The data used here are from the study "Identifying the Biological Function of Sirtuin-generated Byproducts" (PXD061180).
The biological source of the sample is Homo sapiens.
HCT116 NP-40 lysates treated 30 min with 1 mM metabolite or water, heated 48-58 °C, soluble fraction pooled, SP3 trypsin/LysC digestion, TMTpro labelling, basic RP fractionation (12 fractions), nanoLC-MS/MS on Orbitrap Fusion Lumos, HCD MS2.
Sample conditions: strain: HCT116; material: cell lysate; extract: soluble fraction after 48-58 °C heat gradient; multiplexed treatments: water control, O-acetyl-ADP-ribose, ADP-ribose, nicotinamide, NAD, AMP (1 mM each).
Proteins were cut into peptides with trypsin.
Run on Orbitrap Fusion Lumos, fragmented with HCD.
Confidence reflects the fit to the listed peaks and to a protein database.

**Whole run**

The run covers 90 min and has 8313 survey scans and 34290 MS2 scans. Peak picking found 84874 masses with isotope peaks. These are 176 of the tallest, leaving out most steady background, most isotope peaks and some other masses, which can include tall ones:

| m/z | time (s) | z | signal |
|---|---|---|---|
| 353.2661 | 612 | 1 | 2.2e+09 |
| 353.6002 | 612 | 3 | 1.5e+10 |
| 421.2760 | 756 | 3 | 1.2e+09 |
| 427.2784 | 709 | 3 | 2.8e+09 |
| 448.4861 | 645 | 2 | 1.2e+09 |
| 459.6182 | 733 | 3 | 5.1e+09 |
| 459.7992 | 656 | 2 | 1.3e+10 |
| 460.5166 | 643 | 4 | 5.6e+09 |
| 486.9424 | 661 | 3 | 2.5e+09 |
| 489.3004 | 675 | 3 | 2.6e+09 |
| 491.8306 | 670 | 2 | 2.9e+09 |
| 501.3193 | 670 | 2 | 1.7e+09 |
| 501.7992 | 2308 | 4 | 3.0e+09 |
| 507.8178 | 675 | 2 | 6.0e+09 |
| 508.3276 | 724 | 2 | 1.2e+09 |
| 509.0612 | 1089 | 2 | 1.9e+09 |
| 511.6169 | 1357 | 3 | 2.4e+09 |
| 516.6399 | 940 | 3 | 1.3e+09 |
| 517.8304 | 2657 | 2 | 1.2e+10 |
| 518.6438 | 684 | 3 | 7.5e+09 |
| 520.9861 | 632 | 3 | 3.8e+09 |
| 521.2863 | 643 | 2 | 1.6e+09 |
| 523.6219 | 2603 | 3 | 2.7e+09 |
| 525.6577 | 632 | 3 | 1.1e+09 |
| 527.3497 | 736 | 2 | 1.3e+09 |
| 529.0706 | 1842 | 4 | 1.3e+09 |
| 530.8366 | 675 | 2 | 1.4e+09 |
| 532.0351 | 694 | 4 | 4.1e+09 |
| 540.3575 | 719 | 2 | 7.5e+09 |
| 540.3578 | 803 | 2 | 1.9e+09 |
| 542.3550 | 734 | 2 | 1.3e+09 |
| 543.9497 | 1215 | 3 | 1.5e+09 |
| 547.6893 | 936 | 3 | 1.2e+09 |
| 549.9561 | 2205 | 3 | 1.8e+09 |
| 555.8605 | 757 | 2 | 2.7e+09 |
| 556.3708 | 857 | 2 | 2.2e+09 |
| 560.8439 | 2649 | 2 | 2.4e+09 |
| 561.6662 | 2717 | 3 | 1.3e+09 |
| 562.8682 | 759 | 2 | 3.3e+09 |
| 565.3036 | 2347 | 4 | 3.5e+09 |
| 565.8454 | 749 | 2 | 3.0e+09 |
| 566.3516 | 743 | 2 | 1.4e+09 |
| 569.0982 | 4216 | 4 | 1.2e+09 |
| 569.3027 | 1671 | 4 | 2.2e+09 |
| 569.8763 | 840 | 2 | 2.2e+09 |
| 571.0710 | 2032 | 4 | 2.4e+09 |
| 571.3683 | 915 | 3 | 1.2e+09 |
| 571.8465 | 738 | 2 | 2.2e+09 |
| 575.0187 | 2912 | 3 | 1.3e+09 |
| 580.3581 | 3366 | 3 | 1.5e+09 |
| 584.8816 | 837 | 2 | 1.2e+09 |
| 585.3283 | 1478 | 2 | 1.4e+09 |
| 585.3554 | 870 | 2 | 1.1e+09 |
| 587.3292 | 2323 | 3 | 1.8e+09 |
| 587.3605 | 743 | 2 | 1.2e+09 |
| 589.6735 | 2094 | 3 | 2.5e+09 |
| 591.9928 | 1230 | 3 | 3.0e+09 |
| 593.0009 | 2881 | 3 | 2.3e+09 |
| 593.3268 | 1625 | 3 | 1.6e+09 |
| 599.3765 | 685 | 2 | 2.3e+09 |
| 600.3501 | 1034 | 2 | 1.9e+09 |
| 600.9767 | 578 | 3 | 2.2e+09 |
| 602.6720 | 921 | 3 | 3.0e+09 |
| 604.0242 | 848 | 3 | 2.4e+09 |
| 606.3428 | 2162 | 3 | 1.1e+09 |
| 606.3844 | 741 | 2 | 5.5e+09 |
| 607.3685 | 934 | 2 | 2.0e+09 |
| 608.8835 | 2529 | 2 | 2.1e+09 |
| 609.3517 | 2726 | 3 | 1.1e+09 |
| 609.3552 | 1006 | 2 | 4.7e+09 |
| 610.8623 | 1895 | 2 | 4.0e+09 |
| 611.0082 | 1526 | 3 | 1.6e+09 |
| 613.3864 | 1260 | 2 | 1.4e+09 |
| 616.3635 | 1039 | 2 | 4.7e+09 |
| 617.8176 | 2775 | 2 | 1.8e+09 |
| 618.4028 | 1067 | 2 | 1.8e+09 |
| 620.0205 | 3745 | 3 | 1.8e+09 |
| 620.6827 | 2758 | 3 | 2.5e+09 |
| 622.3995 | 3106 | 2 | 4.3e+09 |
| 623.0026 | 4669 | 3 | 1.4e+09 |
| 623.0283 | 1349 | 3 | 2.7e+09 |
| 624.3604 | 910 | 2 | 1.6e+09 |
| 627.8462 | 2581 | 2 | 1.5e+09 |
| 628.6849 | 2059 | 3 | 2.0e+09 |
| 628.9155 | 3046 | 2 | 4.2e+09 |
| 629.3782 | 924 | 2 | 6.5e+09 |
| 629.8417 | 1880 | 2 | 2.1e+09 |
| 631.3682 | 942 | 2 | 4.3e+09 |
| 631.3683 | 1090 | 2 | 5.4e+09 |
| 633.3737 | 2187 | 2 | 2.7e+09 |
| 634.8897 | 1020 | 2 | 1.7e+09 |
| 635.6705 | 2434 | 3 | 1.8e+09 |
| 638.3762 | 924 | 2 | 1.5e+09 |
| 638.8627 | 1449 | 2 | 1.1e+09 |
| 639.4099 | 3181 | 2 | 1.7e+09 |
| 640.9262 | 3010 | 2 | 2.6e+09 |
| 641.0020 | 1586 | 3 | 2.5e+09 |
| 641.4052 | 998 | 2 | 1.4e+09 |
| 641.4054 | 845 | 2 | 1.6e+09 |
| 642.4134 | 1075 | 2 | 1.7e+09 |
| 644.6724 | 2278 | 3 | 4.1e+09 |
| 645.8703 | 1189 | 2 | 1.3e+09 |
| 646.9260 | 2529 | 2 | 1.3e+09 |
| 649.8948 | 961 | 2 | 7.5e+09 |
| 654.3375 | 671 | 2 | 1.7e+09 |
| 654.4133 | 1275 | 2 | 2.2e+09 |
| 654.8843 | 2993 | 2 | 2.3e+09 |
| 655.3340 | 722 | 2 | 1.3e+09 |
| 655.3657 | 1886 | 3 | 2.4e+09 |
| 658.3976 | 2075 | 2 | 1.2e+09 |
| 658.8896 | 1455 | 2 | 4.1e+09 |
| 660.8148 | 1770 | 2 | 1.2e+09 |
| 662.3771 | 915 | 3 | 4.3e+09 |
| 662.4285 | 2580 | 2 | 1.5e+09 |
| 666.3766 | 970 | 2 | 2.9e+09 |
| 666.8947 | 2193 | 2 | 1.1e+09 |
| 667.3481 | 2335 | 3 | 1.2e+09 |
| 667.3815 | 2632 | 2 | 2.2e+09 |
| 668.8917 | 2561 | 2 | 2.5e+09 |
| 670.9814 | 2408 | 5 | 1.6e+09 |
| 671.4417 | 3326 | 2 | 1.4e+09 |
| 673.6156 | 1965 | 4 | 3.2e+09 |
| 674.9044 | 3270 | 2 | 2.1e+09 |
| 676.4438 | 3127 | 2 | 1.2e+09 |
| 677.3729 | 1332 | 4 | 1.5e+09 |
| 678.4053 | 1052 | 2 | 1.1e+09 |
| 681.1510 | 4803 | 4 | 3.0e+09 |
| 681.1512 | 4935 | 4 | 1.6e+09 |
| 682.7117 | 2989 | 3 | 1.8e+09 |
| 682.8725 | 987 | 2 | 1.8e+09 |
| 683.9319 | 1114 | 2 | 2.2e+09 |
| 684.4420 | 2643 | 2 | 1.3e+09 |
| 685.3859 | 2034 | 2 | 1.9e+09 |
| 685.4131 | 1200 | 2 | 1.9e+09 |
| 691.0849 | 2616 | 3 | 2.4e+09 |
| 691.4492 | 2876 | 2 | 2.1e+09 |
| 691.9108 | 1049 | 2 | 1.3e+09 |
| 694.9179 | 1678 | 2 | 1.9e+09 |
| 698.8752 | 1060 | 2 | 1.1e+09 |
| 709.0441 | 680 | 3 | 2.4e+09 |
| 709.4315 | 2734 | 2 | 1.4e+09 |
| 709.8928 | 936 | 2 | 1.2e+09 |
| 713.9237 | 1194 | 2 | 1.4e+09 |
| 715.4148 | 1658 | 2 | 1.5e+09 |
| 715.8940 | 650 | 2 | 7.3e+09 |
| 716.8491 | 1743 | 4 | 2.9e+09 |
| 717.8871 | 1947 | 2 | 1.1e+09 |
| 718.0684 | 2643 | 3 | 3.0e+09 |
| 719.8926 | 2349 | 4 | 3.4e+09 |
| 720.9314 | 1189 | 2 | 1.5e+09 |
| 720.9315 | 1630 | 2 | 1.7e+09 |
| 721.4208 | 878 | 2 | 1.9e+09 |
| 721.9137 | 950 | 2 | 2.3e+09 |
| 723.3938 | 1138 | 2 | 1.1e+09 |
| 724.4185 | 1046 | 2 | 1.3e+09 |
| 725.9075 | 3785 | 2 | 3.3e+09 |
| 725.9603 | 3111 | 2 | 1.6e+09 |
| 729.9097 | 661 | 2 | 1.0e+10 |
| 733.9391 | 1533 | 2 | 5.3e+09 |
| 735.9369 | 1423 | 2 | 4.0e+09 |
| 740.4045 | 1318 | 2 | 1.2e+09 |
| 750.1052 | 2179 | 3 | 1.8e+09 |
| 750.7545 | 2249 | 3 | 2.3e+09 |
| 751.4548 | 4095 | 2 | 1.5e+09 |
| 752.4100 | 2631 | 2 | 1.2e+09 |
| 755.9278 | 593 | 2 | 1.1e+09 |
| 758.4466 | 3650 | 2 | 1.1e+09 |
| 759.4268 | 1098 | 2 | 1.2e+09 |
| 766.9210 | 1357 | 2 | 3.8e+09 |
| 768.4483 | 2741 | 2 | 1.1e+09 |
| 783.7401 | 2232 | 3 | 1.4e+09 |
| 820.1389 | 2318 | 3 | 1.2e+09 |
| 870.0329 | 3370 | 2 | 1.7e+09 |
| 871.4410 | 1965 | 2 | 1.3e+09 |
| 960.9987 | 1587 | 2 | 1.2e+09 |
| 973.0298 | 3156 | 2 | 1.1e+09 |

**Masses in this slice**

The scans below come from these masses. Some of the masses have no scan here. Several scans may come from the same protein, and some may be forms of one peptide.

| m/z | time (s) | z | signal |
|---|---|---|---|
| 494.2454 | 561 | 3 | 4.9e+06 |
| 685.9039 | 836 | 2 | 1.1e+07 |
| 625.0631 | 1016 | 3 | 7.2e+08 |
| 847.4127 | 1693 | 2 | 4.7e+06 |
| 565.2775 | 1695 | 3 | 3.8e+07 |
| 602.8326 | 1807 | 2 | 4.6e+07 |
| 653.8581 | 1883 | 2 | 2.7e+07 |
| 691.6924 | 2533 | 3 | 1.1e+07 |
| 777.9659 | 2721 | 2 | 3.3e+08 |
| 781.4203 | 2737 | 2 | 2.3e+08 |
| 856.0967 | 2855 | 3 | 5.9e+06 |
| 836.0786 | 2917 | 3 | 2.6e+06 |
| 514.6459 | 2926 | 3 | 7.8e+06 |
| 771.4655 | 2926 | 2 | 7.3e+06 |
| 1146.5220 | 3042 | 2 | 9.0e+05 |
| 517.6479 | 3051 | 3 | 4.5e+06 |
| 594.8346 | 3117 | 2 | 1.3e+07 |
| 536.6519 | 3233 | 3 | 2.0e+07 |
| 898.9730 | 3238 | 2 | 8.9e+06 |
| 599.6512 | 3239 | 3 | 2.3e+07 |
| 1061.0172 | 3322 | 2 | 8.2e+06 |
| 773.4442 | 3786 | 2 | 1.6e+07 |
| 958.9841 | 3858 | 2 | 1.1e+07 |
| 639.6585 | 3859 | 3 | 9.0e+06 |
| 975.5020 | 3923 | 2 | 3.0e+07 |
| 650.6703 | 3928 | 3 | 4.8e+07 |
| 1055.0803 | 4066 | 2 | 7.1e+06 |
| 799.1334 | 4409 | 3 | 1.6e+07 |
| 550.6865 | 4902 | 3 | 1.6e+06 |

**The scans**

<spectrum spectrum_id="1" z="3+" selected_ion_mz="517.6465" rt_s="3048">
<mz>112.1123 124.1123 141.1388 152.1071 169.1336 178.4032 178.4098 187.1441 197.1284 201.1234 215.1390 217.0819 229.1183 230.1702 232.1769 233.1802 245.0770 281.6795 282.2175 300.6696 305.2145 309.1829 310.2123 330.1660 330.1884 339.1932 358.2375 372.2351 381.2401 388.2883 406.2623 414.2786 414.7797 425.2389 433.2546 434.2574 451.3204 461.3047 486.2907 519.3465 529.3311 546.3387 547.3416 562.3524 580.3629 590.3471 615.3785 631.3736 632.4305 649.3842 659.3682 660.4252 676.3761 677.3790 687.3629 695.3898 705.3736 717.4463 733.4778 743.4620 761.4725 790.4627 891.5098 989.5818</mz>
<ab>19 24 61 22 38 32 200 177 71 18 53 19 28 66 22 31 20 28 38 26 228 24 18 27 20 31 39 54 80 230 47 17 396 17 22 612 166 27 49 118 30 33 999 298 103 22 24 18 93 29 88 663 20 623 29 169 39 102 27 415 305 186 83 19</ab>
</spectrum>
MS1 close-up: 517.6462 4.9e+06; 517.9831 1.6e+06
Candidates, best first: no reliable match

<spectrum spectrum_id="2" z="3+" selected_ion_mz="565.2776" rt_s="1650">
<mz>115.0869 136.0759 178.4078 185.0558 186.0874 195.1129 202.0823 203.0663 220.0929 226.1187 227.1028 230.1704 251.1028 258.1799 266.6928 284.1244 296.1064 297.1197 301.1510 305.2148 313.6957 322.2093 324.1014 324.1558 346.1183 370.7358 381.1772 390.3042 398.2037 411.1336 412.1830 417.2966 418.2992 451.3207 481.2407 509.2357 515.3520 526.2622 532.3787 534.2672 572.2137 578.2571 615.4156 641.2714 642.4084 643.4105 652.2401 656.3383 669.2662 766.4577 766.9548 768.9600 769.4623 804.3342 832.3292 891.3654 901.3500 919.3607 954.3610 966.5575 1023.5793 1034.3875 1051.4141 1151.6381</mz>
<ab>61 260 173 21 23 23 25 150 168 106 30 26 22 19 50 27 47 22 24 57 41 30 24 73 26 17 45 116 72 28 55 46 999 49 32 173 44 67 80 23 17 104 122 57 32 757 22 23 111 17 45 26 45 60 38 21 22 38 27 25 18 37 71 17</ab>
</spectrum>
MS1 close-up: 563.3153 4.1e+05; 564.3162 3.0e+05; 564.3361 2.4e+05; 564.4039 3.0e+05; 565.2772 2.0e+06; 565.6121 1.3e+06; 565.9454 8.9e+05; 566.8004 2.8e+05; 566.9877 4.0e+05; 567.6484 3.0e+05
Candidates, best first:
1) [TMTpro]-LPQPPEGQC[Carbamidomethyl]YSN: 99%
From: Ubiquitin-conjugating enzyme E2 variant 1 (UBE2V1, Q13404)
Fragment annotation: 136.0759 [immonium Y] | 186.0874 [int. GQ] | 195.1129 [int. PP] | 202.0823 [y2-H2O] | 203.0663 [y2-NH3] | 220.0929 [y2] | 226.1187 [int. PQ] | 227.1028 [int. PE] | 251.1028 [int. YS] | 284.1244 [int. PEG] | 296.1064 [int. C[Carbamidomethyl]Y-CO] | 305.2148 [whole tag] | 324.1014 [int. C[Carbamidomethyl]Y] | 324.1558 [int. PPE] | 346.1183 [int. GQC[Carbamidomethyl]] | 381.1772 [int. PPEG] | 390.3042 [a1] | 411.1336 [int. C[Carbamidomethyl]YS] | 412.1830 [int. PEGQ] | 418.2992 [b1] | 509.2357 [int. PPEGQ] | 515.3520 [b2] | 572.2137 [int. PEGQC[Carbamidomethyl]] | 615.4156 [a3] | 643.4105 [b3] | 669.2662 [int. PPEGQC[Carbamidomethyl]] | 954.3610 [y8] | 966.5575 [b6] | 1023.5793 [b7] | 1034.3875 [y9-NH3] | 1051.4141 [y9] | 1151.6381 [b8]

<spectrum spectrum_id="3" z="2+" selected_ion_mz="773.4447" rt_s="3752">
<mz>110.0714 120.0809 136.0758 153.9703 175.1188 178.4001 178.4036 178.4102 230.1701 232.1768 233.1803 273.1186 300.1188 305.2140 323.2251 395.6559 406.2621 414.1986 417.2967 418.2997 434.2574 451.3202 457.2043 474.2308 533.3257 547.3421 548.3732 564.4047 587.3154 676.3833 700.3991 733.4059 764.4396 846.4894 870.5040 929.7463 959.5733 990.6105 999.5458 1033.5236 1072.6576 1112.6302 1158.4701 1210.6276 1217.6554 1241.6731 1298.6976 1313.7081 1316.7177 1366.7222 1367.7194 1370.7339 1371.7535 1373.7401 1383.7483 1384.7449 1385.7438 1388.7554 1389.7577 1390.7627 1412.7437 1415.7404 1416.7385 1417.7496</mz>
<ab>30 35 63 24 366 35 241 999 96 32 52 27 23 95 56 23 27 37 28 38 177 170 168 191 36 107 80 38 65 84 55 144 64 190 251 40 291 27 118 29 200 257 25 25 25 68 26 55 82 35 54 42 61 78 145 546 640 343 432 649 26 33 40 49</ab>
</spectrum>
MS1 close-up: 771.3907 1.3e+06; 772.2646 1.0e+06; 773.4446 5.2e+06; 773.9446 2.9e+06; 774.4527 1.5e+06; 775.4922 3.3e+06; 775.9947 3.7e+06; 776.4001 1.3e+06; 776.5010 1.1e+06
Candidates, best first:
1) [TMTpro]-ELEGILLPSDR: 99%
From: Protein OS-9 (OS9, Q13438)
Fragment annotation: 175.1188 [y1] | 273.1186 [y2-NH3] | 300.1188 [int. PSD] | 305.2140 [whole tag] | 406.2621 [a1] | 434.2574 [b1] | 457.2043 [y4-NH3] | 474.2308 [y4] | 547.3421 [b2] | 587.3154 [y5] | 676.3833 [b3] | 700.3991 [y6] | 733.4059 [b4] | 764.4396 [parent-H2O²⁺] | 846.4894 [b5] | 870.5040 [y8] | 959.5733 [b6] | 999.5458 [y9] | 1072.6576 [b7] | 1112.6302 [y10]

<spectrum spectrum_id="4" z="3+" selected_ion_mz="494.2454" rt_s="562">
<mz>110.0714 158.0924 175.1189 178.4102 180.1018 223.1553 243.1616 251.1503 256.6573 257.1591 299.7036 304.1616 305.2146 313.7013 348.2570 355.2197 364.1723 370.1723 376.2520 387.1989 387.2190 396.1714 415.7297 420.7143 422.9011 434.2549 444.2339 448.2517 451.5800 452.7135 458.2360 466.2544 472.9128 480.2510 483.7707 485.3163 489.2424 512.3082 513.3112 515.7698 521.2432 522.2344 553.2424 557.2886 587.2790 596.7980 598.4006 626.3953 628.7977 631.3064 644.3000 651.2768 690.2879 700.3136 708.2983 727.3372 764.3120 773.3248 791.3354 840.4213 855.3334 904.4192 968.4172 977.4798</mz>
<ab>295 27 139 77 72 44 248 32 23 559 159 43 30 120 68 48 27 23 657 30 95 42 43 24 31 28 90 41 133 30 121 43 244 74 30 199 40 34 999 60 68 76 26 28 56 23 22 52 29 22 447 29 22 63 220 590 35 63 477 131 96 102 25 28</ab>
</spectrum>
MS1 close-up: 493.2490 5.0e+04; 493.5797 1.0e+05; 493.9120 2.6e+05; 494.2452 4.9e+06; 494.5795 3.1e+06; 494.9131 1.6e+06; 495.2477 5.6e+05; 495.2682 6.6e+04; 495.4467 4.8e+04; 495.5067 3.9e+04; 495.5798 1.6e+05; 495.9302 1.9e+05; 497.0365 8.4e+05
Candidates, best first: none found

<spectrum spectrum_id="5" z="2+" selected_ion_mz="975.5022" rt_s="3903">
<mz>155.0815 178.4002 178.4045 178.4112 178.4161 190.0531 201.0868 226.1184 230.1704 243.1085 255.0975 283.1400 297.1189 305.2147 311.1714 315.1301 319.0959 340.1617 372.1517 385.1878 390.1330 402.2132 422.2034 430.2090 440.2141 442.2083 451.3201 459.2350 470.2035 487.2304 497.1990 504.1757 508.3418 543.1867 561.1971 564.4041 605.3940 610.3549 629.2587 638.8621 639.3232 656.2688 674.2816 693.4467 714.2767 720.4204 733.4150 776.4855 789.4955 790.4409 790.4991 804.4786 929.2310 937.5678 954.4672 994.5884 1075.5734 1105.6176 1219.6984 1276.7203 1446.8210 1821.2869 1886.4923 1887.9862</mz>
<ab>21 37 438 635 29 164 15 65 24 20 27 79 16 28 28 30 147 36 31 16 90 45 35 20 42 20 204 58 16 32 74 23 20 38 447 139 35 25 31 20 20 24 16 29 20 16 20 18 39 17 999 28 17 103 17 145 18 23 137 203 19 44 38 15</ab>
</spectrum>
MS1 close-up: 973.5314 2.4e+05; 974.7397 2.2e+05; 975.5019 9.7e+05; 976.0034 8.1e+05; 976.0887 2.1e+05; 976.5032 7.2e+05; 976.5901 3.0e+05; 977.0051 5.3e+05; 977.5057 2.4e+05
Candidates, best first:
1) [Acetyl]-M[Oxidation]EANGLGPQGFPELK[TMTpro]: 99%
From: Uroporphyrinogen decarboxylase (UROD, P06132)
Fragment annotation: 155.0815 [int. GP] | 190.0531 [b1] | 201.0868 [int. EA] | 226.1184 [int. PQ] | 243.1085 [int. ANG] | 255.0975 [b2-CH4SO] | 283.1400 [int. GPQ] | 297.1189 [int. EAN-H2O] | 305.2147 [whole tag] | 315.1301 [int. EAN] | 319.0959 [b2] | 340.1617 [int. GPQG] | 372.1517 [int. EANG] | 390.1330 [b3] | 430.2090 [int. PQGF] | 451.3201 [y1] | 497.1990 [b5-CH4SO] | 504.1757 [b4] | 543.1867 [b5-H2O] | 561.1971 [b5] | 564.4041 [y2] | 610.3549 [y8²⁺] | 638.8621 [y9²⁺] | 656.2688 [b6-H2O] | 674.2816 [b6] | 693.4467 [y3] | 714.2767 [b7-NH3] | 790.4991 [y4] | 937.5678 [y5] | 994.5884 [y6] | 1105.6176 [y7-NH3] | 1219.6984 [y8] | 1276.7203 [y9] | 1446.8210 [y11]

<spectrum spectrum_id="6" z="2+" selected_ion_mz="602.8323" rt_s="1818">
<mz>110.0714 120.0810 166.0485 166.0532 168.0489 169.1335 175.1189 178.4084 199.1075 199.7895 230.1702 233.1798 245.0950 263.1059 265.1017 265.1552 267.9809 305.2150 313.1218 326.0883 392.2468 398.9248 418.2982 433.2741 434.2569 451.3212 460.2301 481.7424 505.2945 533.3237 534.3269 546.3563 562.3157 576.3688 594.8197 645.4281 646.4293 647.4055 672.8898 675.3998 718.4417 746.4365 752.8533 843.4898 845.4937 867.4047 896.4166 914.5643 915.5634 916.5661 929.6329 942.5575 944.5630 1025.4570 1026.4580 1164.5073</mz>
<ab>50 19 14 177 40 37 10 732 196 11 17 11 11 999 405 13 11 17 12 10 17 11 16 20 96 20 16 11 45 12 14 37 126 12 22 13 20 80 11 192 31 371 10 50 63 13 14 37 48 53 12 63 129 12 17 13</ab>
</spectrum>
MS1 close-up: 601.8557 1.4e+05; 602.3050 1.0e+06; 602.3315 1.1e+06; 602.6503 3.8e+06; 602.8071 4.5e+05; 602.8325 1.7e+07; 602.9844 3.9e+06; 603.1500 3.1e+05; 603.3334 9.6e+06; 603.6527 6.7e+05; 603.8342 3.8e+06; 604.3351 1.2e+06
Candidates, best first:
1) [TMTpro]-EAGLAPVPM[Oxidation]: 99%
From: Uroporphyrinogen decarboxylase (UROD, P06132)
Fragment annotation: 166.0532 [y1] | 199.1075 [y2-CH4SO] | 245.0950 [y2-H2O] | 263.1059 [y2] | 305.2150 [whole tag] | 434.2569 [b1] | 505.2945 [b2] | 562.3157 [b3] | 647.4055 [a4] | 675.3998 [b4] | 718.4417 [a5] | 746.4365 [b5] | 843.4898 [b6] | 914.5643 [a7] | 942.5575 [b7]

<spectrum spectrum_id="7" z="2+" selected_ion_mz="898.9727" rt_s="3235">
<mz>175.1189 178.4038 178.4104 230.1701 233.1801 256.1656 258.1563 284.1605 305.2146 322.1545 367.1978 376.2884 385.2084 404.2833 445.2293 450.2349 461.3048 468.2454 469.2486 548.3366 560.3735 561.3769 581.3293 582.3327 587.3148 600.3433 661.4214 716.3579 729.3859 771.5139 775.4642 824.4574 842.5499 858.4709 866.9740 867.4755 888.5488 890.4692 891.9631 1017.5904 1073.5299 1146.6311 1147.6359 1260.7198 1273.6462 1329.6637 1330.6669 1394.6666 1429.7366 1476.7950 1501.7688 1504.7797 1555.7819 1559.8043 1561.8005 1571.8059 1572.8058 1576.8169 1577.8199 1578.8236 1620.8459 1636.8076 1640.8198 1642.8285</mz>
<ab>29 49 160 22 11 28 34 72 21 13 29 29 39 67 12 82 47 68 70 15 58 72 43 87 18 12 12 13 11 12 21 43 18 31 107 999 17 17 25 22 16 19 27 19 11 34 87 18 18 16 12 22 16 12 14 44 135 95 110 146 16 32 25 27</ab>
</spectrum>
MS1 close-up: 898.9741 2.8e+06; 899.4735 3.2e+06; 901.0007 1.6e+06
Candidates, best first:
1) [TMTpro]-VGSLNLEELSEM[Oxidation]R: 90%
From: Protein OS-9 (OS9, Q13438)
Fragment annotation: 175.1189 [y1] | 258.1563 [y2-CH4SO] | 305.2146 [whole tag] | 322.1545 [y2] | 376.2884 [a1] | 404.2833 [b1] | 461.3048 [b2] | 548.3366 [b3] | 587.3148 [y5-CH4SO] | 661.4214 [b4] | 716.3579 [y6-CH4SO] | 775.4642 [b5] | 866.9740 [parent-CH4SO²⁺] | 888.5488 [b6] | 1017.5904 [b7] | 1146.6311 [b8] | 1329.6637 [y12-CH4SO]

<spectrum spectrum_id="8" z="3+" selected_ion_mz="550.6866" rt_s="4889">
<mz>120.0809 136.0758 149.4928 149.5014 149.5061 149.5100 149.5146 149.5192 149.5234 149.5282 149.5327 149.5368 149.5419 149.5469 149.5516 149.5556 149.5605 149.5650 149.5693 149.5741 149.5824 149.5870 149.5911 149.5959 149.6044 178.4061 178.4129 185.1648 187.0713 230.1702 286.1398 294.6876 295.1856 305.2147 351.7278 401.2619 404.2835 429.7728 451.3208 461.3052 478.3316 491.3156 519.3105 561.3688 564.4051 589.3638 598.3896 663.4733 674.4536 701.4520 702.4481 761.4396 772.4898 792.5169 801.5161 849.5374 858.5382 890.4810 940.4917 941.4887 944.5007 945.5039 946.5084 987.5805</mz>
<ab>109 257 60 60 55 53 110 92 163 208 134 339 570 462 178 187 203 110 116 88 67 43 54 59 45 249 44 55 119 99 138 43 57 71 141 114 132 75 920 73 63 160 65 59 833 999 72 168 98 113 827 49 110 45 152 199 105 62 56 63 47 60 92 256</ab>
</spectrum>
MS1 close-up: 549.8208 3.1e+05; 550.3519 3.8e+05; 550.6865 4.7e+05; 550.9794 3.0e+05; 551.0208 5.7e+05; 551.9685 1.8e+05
Candidates, best first:
1) [TMTpro]-QGLVVGIDLK[TMTpro]: 70%
2) [TMTpro]-QGVLVGIDLK[TMTpro]: 25%
These differ by one swap of neighbours.
From: Ferroptosis suppressor protein 1 (AIFM2, Q9BRQ8), if the peptide is right
Fragment annotation for the leading candidate: 286.1398 [int. GID] | 305.2147 [whole tag] | 451.3208 [y1] | 564.4051 [y2] | 674.4536 [a4] | 702.4481 [b4] | 792.5169 [y4] | 801.5161 [b5] | 849.5374 [y5] | 858.5382 [b6]

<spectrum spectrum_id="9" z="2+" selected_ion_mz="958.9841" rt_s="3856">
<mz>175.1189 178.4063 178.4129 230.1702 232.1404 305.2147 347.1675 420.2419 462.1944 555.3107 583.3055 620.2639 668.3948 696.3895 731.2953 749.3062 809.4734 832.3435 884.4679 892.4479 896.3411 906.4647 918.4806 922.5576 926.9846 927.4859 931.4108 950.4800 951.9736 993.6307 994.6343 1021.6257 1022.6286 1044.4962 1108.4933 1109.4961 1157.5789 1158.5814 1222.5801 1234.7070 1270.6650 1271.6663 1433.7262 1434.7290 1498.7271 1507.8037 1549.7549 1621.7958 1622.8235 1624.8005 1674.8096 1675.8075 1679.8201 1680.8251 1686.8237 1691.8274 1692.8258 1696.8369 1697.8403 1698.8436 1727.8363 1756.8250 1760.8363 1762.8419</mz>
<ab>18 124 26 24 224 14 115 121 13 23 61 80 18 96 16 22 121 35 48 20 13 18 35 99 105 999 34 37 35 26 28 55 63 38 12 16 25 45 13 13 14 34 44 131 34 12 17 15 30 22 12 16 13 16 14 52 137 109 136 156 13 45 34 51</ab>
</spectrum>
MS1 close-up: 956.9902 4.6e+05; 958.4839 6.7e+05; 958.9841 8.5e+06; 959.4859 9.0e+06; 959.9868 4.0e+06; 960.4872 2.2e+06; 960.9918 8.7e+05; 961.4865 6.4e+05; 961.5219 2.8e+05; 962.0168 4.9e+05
Candidates, best first:
1) [TMTpro]-DYLLLVM[Oxidation]EGTDDGR: 99%
From: Adipocyte plasma membrane-associated protein (APMAP, Q9HDC9)
Fragment annotation: 175.1189 [y1] | 232.1404 [y2] | 305.2147 [whole tag] | 347.1675 [y3] | 420.2419 [b1] | 462.1944 [y4] | 555.3107 [a2] | 583.3055 [b2] | 620.2639 [y6] | 668.3948 [a3] | 696.3895 [b3] | 731.2953 [y7-H2O] | 749.3062 [y7] | 809.4734 [b4] | 832.3435 [y8-CH4SO] | 896.3411 [y8] | 922.5576 [b5] | 926.9846 [parent-CH4SO²⁺] | 931.4108 [y9-CH4SO] | 993.6307 [a6] | 994.6343 [a6 isotope] | 1021.6257 [b6] | 1022.6286 [b6 isotope] | 1044.4962 [y10-CH4SO] | 1108.4933 [y10] | 1109.4961 [y10 isotope] | 1157.5789 [y11-CH4SO] | 1270.6650 [y12-CH4SO] | 1433.7262 [y13-CH4SO]

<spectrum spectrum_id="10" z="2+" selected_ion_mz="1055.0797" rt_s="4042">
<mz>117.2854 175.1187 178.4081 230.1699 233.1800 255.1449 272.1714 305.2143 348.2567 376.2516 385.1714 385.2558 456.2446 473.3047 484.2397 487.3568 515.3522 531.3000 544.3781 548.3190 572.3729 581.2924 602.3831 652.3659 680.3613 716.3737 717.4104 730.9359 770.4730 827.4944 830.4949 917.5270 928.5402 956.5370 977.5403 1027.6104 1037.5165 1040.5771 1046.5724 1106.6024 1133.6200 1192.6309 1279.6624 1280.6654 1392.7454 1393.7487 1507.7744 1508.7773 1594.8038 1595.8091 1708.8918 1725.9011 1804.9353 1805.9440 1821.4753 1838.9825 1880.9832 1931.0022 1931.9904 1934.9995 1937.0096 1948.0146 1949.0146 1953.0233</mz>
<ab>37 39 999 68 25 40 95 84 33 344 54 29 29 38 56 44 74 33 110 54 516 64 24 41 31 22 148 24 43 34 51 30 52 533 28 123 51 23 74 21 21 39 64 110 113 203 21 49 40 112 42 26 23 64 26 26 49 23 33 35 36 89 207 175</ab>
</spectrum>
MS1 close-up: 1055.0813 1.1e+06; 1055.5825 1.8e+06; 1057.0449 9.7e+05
Candidates, best first:
1) [TMTpro]-PLSDISSQTQSIYIPR: 99%
From: V-type proton ATPase catalytic subunit A (ATP6V1A, P38606)
Fragment annotation: 175.1187 [y1] | 255.1449 [y2-NH3] | 272.1714 [y2] | 305.2143 [whole tag] | 385.2558 [y3] | 487.3568 [a2] | 515.3522 [b2] | 548.3190 [y4] | 602.3831 [b3] | 717.4104 [b4] | 830.4949 [b5] | 917.5270 [b6] | 977.5403 [y8] | 1046.5724 [parent-NH3²⁺] | 1192.6309 [y10] | 1279.6624 [y11] | 1392.7454 [y12] | 1507.7744 [y13] | 1594.8038 [y14]

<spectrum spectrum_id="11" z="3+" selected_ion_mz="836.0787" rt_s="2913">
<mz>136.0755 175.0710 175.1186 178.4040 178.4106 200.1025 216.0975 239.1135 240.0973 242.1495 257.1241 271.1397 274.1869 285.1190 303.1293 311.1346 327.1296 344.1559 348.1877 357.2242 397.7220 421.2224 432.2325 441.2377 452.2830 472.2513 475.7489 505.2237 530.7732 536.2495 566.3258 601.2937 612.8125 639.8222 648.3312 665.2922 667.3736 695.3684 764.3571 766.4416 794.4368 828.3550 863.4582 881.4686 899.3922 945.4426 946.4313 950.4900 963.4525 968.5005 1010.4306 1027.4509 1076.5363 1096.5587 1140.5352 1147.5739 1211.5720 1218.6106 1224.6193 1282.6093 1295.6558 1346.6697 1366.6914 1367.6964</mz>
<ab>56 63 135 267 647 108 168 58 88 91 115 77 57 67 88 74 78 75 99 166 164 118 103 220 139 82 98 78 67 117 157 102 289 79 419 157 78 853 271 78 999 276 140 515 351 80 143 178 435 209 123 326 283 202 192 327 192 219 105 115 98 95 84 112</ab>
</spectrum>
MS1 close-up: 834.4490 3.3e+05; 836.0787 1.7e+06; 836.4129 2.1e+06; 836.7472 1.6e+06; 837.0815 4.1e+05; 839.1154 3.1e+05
Candidates, best first:
1) [TMTpro]-FNEVSSQQAAIQAYEDM[Oxidation]VR: 99%
From: Ferroptosis suppressor protein 1 (AIFM2, Q9BRQ8)
Fragment annotation: 136.0755 [immonium Y] | 175.0710 [int. SS] | 175.1186 [y1] | 200.1025 [int. QA] | 216.0975 [int. SQ] | 242.1495 [int. IQ] | 257.1241 [int. QQ] | 271.1397 [int. QAA] | 274.1869 [y2] | 285.1190 [int. SSQ-H2O] | 303.1293 [int. SSQ] | 344.1559 [int. SQQ] | 357.2242 [y3-CH4SO] | 421.2224 [y3] | 452.2830 [b1] | 472.2513 [y4-CH4SO] | 505.2237 [y8-H2O²⁺] | 536.2495 [y4] | 566.3258 [b2] | 601.2937 [y5-CH4SO] | 665.2922 [y5] | 667.3736 [a3] | 695.3684 [b3] | 764.3571 [y6-CH4SO] | 766.4416 [a4] | 794.4368 [b4] | 828.3550 [y6] | 863.4582 [b5-H2O] | 881.4686 [b5] | 899.3922 [y7] | 950.4900 [b6-H2O] | 963.4525 [y8-CH4SO] | 968.5005 [b6] | 1010.4306 [y8-NH3] | 1027.4509 [y8] | 1076.5363 [y9-CH4SO] | 1096.5587 [b7] | 1140.5352 [y9] | 1147.5739 [y10-CH4SO] | 1211.5720 [y10] | 1218.6106 [y11-CH4SO] | 1224.6193 [b8] | 1282.6093 [y11] | 1295.6558 [b9] | 1346.6697 [y12-CH4SO] | 1366.6914 [b10] | 1367.6964 [b10 isotope]

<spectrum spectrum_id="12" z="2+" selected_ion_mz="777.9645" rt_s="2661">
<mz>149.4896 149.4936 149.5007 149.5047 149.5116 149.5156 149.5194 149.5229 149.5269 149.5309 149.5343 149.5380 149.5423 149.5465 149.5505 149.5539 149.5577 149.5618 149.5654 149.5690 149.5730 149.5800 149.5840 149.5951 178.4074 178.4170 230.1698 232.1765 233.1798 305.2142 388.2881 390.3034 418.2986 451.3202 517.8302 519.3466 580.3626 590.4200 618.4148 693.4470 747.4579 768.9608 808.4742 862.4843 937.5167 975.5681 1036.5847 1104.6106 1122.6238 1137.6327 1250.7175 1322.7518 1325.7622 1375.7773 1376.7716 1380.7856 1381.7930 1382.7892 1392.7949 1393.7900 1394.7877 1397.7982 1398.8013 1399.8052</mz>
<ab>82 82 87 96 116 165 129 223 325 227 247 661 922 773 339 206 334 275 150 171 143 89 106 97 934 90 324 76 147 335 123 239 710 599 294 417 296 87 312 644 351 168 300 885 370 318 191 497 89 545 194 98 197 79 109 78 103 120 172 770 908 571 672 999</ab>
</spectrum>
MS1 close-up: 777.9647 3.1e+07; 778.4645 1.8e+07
Candidates, best first:
1) [TMTpro]-LTVEDLEK[TMTpro]: 99%
From: Microtubule-associated protein RP/EB family member 1 (MAPRE1, Q15691)
Fragment annotation: 305.2142 [whole tag] | 390.3034 [a1] | 418.2986 [b1] | 451.3202 [y1] | 519.3466 [b2] | 580.3626 [y2] | 590.4200 [a3] | 618.4148 [b3] | 693.4470 [y3] | 747.4579 [b4] | 768.9608 [parent-H2O²⁺] | 808.4742 [y4] | 862.4843 [b5] | 937.5167 [y5] | 975.5681 [b6] | 1036.5847 [y6] | 1104.6106 [b7] | 1137.6327 [y7]

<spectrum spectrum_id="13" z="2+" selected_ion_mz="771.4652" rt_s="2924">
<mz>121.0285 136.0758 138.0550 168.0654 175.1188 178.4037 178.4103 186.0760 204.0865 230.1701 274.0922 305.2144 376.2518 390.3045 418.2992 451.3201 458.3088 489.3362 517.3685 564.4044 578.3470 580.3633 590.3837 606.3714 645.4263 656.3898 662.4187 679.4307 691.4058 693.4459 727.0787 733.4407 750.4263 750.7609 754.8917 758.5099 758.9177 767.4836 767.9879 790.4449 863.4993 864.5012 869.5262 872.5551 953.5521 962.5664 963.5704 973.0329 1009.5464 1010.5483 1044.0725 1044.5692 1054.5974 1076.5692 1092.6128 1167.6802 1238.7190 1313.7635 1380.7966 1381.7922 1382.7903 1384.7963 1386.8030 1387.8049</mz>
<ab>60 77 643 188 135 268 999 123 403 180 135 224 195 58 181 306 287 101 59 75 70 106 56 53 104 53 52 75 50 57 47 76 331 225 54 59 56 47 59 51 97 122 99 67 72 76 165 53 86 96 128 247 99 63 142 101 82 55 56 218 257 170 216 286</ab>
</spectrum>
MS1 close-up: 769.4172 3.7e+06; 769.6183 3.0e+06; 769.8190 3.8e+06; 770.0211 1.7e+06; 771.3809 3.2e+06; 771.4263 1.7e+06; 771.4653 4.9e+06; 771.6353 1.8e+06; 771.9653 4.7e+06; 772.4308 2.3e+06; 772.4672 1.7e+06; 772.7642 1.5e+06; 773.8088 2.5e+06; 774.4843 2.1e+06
Candidates, best first:
1) [TMTpro]-ALTC[Carbamidomethyl]LVEK[TMTpro]: 90%
From: Sarcoplasmic/endoplasmic reticulum calcium ATPase 2 (ATP2A2, P16615) (or a close relative)
Fragment annotation: 305.2144 [whole tag] | 376.2518 [b1] | 451.3201 [y1] | 489.3362 [b2] | 580.3633 [y2] | 590.3837 [b3] | 679.4307 [y3] | 863.4993 [b5] | 962.5664 [b6]

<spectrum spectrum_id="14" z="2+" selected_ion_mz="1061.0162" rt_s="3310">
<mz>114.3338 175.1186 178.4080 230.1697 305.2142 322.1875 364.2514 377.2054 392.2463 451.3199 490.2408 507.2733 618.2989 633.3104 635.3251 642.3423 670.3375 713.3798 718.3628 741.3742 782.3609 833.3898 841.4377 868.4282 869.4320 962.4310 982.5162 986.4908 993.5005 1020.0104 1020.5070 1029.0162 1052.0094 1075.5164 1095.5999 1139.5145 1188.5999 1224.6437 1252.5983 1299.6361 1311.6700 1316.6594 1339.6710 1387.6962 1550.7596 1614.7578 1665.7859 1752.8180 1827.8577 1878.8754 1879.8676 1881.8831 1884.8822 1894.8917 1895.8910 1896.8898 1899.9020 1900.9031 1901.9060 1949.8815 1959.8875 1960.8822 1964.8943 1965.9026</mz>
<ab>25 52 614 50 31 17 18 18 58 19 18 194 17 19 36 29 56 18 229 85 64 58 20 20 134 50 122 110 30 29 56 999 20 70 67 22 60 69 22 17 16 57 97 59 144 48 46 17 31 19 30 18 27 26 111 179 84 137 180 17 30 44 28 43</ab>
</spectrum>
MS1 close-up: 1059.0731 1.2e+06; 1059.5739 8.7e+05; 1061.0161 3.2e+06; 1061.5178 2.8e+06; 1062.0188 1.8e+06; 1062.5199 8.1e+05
Candidates, best first:
1) [TMTpro]-SDYAQLLEDM[Oxidation]QNAFR: 99%
From: V-type proton ATPase catalytic subunit A (ATP6V1A, P38606)
Fragment annotation: 175.1186 [y1] | 305.2142 [whole tag] | 322.1875 [y2] | 364.2514 [a1] | 392.2463 [b1] | 490.2408 [y4-NH3] | 507.2733 [b2] | 618.2989 [y5-NH3] | 635.3251 [y5] | 642.3423 [a3] | 670.3375 [b3] | 713.3798 [a4] | 718.3628 [y6-CH4SO] | 741.3742 [b4] | 782.3609 [y6] | 833.3898 [y7-CH4SO] | 841.4377 [a5] | 869.4320 [b5] | 962.4310 [y8-CH4SO] | 982.5162 [b6] | 1029.0162 [parent-CH4SO²⁺] | 1052.0094 [parent-H2O²⁺] | 1075.5164 [y9-CH4SO] | 1095.5999 [b7] | 1139.5145 [y9] | 1188.5999 [y10-CH4SO] | 1224.6437 [b8] | 1252.5983 [y10] | 1311.6700 [a9] | 1316.6594 [y11-CH4SO] | 1339.6710 [b9] | 1387.6962 [y12-CH4SO] | 1550.7596 [y13-CH4SO] | 1614.7578 [b11] | 1665.7859 [y14-CH4SO]

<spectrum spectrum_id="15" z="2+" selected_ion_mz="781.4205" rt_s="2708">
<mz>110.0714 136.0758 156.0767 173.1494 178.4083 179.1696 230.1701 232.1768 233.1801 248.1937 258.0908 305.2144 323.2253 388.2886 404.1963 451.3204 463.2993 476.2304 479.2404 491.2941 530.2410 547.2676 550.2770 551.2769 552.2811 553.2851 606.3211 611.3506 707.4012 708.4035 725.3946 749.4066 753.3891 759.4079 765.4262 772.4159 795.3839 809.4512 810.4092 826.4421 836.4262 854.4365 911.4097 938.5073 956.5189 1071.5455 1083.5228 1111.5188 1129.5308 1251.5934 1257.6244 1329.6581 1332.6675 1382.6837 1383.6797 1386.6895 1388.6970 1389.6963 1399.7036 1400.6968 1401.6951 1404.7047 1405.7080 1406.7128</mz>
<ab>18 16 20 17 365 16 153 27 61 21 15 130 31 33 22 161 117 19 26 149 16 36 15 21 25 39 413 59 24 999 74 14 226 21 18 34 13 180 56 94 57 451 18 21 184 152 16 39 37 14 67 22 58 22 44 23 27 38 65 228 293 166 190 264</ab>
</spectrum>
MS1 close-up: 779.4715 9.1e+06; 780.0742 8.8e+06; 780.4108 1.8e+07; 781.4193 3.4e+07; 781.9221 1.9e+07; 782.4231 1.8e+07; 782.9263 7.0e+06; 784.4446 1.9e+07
Candidates, best first:
1) [TMTpro]-WDFTPC[Carbamidomethyl]K[TMTpro]: 99%
From: V-type proton ATPase catalytic subunit A (ATP6V1A, P38606)
Fragment annotation: 258.0908 [int. PC[Carbamidomethyl]] | 305.2144 [whole tag] | 451.3204 [y1] | 463.2993 [a1] | 491.2941 [b1] | 606.3211 [b2] | 611.3506 [y2] | 708.4035 [y3] | 725.3946 [a3] | 753.3891 [b3] | 772.4159 [parent-H2O²⁺] | 809.4512 [y4] | 826.4421 [a4] | 836.4262 [b4-H2O] | 854.4365 [b4] | 938.5073 [y5-H2O] | 956.5189 [y5] | 1071.5455 [y6] | 1083.5228 [a6] | 1111.5188 [b6]

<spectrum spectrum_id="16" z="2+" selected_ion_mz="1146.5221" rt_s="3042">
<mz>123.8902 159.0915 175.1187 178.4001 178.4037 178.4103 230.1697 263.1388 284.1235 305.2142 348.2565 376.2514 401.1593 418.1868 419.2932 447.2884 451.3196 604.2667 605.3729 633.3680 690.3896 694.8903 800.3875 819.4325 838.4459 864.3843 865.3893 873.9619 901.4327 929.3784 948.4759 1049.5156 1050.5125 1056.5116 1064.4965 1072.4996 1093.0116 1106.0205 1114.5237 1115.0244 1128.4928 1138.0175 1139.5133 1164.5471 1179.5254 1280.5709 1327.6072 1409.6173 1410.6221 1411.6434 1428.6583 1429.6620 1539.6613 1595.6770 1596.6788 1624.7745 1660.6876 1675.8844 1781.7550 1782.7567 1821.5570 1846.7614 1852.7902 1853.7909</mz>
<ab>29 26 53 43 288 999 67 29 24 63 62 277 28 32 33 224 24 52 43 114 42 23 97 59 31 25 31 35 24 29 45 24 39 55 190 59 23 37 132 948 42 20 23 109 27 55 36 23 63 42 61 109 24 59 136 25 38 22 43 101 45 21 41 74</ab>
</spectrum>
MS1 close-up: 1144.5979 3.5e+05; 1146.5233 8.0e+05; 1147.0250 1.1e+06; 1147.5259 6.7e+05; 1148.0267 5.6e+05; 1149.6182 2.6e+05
Candidates, best first:
1) [TMTpro]-AAWGEETDYTPVWC[Carbamidomethyl]M[Oxidation]R: 99%
From: Uroporphyrinogen decarboxylase (UROD, P06132)
Fragment annotation: 159.0915 [immonium W] | 175.1187 [y1] | 305.2142 [whole tag] | 348.2565 [a1] | 376.2514 [b1] | 418.1868 [y3-CH4SO] | 419.2932 [a2] | 447.2884 [b2] | 604.2667 [y4-CH4SO] | 605.3729 [a3] | 633.3680 [b3] | 690.3896 [b4] | 800.3875 [y6-CH4SO] | 819.4325 [b5] | 864.3843 [y6] | 901.4327 [y7-CH4SO] | 948.4759 [b6] | 1049.5156 [b7] | 1064.4965 [y8-CH4SO] | 1114.5237 [parent-CH4SO²⁺] | 1128.4928 [y8] | 1138.0175 [parent-NH3²⁺] | 1164.5471 [b8] | 1179.5254 [y9-CH4SO] | 1280.5709 [y10-CH4SO] | 1327.6072 [b9] | 1409.6173 [y11-CH4SO] | 1428.6583 [b10] | 1595.6770 [y13-CH4SO] | 1624.7745 [b12] | 1781.7550 [y14-CH4SO] | 1852.7902 [y15-CH4SO] | 1853.7909 [y15-CH4SO isotope]

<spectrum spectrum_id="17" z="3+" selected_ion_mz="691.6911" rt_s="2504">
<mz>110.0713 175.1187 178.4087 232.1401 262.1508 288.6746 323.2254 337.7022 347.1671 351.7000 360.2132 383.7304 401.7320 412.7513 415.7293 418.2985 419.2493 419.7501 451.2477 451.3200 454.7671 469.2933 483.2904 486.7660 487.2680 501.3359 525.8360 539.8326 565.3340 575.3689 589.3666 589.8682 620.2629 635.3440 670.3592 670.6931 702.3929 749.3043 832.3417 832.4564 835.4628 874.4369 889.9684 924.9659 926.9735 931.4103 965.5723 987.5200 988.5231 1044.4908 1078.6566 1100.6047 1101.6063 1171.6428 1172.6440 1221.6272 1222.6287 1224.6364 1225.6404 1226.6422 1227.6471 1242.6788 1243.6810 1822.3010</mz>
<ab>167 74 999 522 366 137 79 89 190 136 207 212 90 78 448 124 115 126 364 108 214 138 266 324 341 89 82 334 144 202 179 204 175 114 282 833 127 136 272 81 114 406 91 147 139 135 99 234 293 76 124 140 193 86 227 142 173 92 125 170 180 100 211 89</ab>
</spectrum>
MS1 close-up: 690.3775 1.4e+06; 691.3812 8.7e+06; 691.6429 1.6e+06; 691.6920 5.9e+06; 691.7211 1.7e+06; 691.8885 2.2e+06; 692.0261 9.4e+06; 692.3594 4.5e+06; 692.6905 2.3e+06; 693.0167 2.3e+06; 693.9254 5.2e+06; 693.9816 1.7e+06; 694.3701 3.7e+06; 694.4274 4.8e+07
Against scan 9, the neutral mass is about 156.10 Da heavier. Shared peaks include that scan's y1, y2, y3, y6 and y7. Moved by the same mass: scan 9's b4 to 965.5723 (b5 here), b5 to 1078.6566 (b6 here).
Candidates, best first:
1) [TMTpro]-RDYLLLVM[Oxidation]EGTDDGR: 99%
From: Adipocyte plasma membrane-associated protein (APMAP, Q9HDC9)
Fragment annotation: 175.1187 [y1] | 232.1401 [y2] | 288.6746 [b2²⁺] | 347.1671 [y3] | 483.2904 [b5²⁺] | 539.8326 [b6²⁺] | 589.3666 [b7²⁺] | 589.8682 [b7²⁺ isotope] | 620.2629 [y6] | 670.3592 [parent-CH4SO³⁺] | 749.3043 [y7] | 832.3417 [y8-CH4SO] | 835.4628 [b4-NH3] | 931.4103 [y9-CH4SO] | 965.5723 [b5] | 1044.4908 [y10-CH4SO] | 1078.6566 [b6]
Looks chimeric with: [TMTpro]-LM[Oxidation]HQAALLGQALQDSR, 3+, precursor 691.38. Ions: 262.1508 [y2] | 565.3340 [b2] | 702.3929 [b3] | 874.4369 [y8] | 987.5200 [y9] | 1100.6047 [y10] | 1171.6428 [y11] | 1242.6788 [y12]

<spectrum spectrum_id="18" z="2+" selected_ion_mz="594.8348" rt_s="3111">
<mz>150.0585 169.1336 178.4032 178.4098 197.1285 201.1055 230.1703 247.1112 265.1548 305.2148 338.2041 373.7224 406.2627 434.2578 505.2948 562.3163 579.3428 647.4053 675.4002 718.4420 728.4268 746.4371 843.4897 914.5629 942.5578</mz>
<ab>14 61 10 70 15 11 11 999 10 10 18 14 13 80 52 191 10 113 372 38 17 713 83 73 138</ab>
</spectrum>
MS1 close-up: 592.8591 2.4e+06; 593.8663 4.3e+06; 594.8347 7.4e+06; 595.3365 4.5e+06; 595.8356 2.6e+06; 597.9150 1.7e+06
Against scan 6, this peptide measures about 16.00 Da lighter. The peaks in common include that scan's b1, b2, b3, b4, b5, b6 and b7. Shifted by that mass: that scan's y1 to 150.0585, y2 to 247.1112.
Candidates, best first:
1) [TMTpro]-EAGLAPVPM: 99%
From: Uroporphyrinogen decarboxylase (UROD, P06132)
Fragment annotation: 150.0585 [y1] | 169.1336 [int. PV-CO] | 197.1285 [int. PV] | 247.1112 [y2] | 305.2148 [whole tag] | 406.2627 [a1] | 434.2578 [b1] | 505.2948 [b2] | 562.3163 [b3] | 647.4053 [a4] | 675.4002 [b4] | 718.4420 [a5] | 728.4268 [b5-H2O] | 746.4371 [b5] | 843.4897 [b6] | 914.5629 [a7] | 942.5578 [b7]

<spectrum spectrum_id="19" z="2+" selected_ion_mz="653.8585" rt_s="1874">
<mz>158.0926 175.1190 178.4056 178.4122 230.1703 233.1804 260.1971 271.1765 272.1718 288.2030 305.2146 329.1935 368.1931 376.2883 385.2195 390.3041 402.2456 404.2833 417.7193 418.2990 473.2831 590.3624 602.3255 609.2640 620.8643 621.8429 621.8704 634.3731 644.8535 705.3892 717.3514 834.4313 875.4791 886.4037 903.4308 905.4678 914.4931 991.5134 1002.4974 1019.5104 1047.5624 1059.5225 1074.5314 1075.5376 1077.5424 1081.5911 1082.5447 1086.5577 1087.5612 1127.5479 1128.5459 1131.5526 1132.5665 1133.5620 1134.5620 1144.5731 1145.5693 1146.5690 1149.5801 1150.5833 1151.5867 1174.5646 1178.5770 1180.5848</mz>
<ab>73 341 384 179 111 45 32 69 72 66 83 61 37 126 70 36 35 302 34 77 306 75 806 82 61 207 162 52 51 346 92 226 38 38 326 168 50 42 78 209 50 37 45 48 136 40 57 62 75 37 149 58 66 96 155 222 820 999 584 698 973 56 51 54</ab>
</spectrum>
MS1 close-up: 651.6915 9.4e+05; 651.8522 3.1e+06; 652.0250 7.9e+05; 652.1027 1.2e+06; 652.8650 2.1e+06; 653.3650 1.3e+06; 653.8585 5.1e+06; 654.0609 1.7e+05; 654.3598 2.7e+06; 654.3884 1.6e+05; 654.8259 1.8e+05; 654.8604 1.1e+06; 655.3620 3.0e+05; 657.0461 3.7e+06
Candidates, best first:
1) [TMTpro]-VWDEANLR: 99%
From: Serine dehydratase-like (SDSL, Q96GA7)
Fragment annotation: 158.0926 [y1-NH3] | 175.1190 [y1] | 271.1765 [y2-NH3] | 288.2030 [y2] | 305.2146 [whole tag] | 376.2883 [a1] | 385.2195 [y3-NH3] | 402.2456 [y3] | 404.2833 [b1] | 473.2831 [y4] | 590.3624 [b2] | 602.3255 [y5] | 644.8535 [parent-H2O²⁺] | 705.3892 [b3] | 717.3514 [y6] | 834.4313 [b4] | 886.4037 [y7-NH3] | 903.4308 [y7] | 905.4678 [b5] | 991.5134 [a6] | 1019.5104 [b6]

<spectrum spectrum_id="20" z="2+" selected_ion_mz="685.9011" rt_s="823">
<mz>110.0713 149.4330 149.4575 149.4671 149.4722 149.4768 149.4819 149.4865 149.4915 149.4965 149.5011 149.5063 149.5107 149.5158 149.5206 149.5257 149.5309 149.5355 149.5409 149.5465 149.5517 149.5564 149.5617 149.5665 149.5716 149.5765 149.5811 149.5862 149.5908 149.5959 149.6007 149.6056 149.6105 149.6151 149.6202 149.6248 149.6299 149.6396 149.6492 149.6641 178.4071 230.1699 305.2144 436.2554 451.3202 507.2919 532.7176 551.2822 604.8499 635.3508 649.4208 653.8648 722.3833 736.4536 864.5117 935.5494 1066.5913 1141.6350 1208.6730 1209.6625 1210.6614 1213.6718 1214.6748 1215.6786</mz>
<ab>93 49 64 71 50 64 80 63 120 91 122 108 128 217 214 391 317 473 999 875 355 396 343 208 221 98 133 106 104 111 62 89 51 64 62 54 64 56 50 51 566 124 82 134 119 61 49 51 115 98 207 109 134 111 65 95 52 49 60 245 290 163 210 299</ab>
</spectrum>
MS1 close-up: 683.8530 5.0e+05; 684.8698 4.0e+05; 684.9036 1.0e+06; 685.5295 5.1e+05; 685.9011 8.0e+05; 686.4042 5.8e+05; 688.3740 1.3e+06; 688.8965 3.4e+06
Candidates, best first:
1) [TMTpro]-MAGASPTK[TMTpro]: 90%
From: Protein OS-9 (OS9, Q13438)
Fragment annotation: 305.2144 [whole tag] | 436.2554 [b1] | 451.3202 [y1] | 507.2919 [b2] | 635.3508 [b4] | 649.4208 [y3] | 722.3833 [b5] | 736.4536 [y4] | 864.5117 [y6] | 935.5494 [y7]

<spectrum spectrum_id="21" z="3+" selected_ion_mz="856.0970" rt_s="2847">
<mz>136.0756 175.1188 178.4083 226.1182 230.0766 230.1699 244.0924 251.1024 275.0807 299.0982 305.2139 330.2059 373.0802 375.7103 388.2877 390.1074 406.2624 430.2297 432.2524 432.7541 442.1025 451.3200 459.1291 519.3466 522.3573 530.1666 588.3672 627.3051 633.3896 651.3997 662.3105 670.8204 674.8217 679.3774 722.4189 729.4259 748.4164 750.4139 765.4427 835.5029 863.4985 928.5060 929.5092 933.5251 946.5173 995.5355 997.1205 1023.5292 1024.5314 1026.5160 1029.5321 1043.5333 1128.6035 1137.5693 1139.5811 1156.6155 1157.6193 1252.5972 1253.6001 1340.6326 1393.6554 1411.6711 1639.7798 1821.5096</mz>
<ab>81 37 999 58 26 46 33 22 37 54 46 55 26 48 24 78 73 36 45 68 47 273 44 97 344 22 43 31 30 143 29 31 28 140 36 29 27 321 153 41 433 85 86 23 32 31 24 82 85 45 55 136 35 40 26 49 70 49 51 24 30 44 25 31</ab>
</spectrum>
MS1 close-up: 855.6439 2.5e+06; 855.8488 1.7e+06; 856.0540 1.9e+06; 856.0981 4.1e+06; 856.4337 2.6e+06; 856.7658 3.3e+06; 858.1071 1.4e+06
Candidates, best first:
1) [TMTpro]-TIC[Carbamidomethyl]ALC[Carbamidomethyl]NDSALDYNEAK[TMTpro]: 99%
From: Sarcoplasmic/endoplasmic reticulum calcium ATPase 2 (ATP2A2, P16615) (or a close relative)
Fragment annotation: 136.0756 [immonium Y] | 230.0766 [int. ND] | 244.0924 [int. NE] | 275.0807 [int. C[Carbamidomethyl]N] | 305.2139 [whole tag] | 390.1074 [int. C[Carbamidomethyl]ND] | 406.2624 [b1] | 451.3200 [y1] | 519.3466 [b2] | 522.3573 [y2] | 633.3896 [y3-H2O] | 651.3997 [y3] | 679.3774 [b3] | 722.4189 [a4] | 748.4164 [y4-NH3] | 750.4139 [b4] | 765.4427 [y4] | 835.5029 [a5] | 863.4985 [b5] | 928.5060 [y5] | 929.5092 [y5 isotope] | 995.5355 [a6] | 1023.5292 [b6] | 1024.5314 [b6 isotope] | 1026.5160 [y6-NH3] | 1043.5333 [y6] | 1137.5693 [b7] | 1139.5811 [y7-NH3] | 1156.6155 [y7] | 1252.5972 [b8] | 1253.6001 [b8 isotope]

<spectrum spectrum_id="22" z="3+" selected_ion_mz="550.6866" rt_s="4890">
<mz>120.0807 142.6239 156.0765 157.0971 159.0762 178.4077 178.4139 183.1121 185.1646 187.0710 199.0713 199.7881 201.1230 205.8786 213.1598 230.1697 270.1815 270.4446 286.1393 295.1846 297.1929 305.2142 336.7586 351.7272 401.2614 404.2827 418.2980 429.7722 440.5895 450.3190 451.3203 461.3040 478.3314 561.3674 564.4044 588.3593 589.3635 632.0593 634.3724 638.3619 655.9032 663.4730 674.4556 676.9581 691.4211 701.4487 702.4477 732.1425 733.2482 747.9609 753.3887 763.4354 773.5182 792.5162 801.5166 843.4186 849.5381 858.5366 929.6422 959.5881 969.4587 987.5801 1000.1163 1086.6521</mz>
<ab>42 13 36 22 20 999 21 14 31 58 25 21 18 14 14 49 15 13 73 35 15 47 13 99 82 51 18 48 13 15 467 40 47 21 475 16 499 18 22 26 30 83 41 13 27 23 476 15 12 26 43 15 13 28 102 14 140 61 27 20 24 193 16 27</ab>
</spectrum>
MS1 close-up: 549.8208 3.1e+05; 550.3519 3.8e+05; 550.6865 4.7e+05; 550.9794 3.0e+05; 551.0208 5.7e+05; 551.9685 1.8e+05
Candidates, best first:
1) [TMTpro]-QGLVVGIDLK[TMTpro]: 65%
2) [TMTpro]-QGVLVGIDLK[TMTpro]: 35%
These differ by one swap of neighbours.
From: Ferroptosis suppressor protein 1 (AIFM2, Q9BRQ8), if the peptide is right
Fragment annotation for the leading candidate: 270.1815 [int. GLV] | 286.1393 [int. GID] | 305.2142 [whole tag] | 451.3203 [y1] | 564.4044 [y2] | 674.4556 [a4] | 702.4477 [b4] | 773.5182 [a5] | 792.5162 [y4] | 801.5166 [b5] | 849.5381 [y5] | 858.5366 [b6] | 1086.6521 [b8]

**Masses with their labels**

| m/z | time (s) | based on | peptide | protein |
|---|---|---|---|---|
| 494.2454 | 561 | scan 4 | unassigned | - |
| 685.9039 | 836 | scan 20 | [TMTpro]-MAGASPTK[TMTpro] | OS9 |
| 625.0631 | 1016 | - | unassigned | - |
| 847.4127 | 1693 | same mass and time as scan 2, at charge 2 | [TMTpro]-LPQPPEGQC[Carbamidomethyl]YSN | UBE2V1 |
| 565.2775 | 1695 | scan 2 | [TMTpro]-LPQPPEGQC[Carbamidomethyl]YSN | UBE2V1 |
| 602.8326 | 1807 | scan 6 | [TMTpro]-EAGLAPVPM[Oxidation] | UROD |
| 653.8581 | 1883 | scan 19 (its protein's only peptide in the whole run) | [TMTpro]-VWDEANLR | SDSL (rests on one peptide) |
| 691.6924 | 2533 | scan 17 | [TMTpro]-RDYLLLVM[Oxidation]EGTDDGR | APMAP |
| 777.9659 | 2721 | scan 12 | [TMTpro]-LTVEDLEK[TMTpro] | MAPRE1 |
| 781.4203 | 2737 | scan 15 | [TMTpro]-WDFTPC[Carbamidomethyl]K[TMTpro] | ATP6V1A |
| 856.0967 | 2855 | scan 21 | [TMTpro]-TIC[Carbamidomethyl]ALC[Carbamidomethyl]NDSALDYNEAK[TMTpro] | ATP2A2 (or a close relative) |
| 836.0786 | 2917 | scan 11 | [TMTpro]-FNEVSSQQAAIQAYEDM[Oxidation]VR | AIFM2 |
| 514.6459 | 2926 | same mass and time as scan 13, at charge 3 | [TMTpro]-ALTC[Carbamidomethyl]LVEK[TMTpro] | ATP2A2 (or a close relative) |
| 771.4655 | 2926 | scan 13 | [TMTpro]-ALTC[Carbamidomethyl]LVEK[TMTpro] | ATP2A2 (or a close relative) |
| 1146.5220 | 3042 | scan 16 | [TMTpro]-AAWGEETDYTPVWC[Carbamidomethyl]M[Oxidation]R | UROD |
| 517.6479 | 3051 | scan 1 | unassigned | - |
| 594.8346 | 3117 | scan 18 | [TMTpro]-EAGLAPVPM | UROD |
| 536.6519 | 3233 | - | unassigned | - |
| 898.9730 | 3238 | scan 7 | [TMTpro]-VGSLNLEELSEM[Oxidation]R | OS9 |
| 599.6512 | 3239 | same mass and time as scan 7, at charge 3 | [TMTpro]-VGSLNLEELSEM[Oxidation]R | OS9 |
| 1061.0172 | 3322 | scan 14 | [TMTpro]-SDYAQLLEDM[Oxidation]QNAFR | ATP6V1A |
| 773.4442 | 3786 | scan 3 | [TMTpro]-ELEGILLPSDR | OS9 |
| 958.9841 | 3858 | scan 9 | [TMTpro]-DYLLLVM[Oxidation]EGTDDGR | APMAP |
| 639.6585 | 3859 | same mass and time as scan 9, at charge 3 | [TMTpro]-DYLLLVM[Oxidation]EGTDDGR | APMAP |
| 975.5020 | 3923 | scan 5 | [Acetyl]-M[Oxidation]EANGLGPQGFPELK[TMTpro] | UROD |
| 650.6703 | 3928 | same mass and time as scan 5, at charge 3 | [Acetyl]-M[Oxidation]EANGLGPQGFPELK[TMTpro] | UROD |
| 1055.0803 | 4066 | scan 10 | [TMTpro]-PLSDISSQTQSIYIPR | ATP6V1A |
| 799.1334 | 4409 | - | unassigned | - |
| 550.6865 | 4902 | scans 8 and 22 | [TMTpro]-QGLVVGIDLK[TMTpro] (uncertain) | AIFM2, if the peptide is right |

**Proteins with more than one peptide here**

- Scans 3, 7 and 20: 3 peptides of Protein OS-9 (OS9, Q13438). These scans cover residues 28-40, 296-303 and 439-449 of its 667 residues.
- Scans 5, 6, 16 and 18: 3 peptides of Uroporphyrinogen decarboxylase (UROD, P06132). These scans cover residues 1-15, 22-37 and 250-258 of its 367 residues.
- Scans 9 and 17: 2 peptides of Adipocyte plasma membrane-associated protein (APMAP, Q9HDC9). These scans cover residues 224-238 of its 416 residues.
- Scans 10, 14 and 15: 3 peptides of V-type proton ATPase catalytic subunit A (ATP6V1A, P38606). These scans cover residues 105-120, 133-139 and 599-613 of its 617 residues.
- Scans 13 and 21: 2 peptides of Sarcoplasmic/endoplasmic reticulum calcium ATPase 2 (ATP2A2, P16615). These scans cover residues 415-431 and 444-451 of its 1042 residues. Each could also come from a close relative.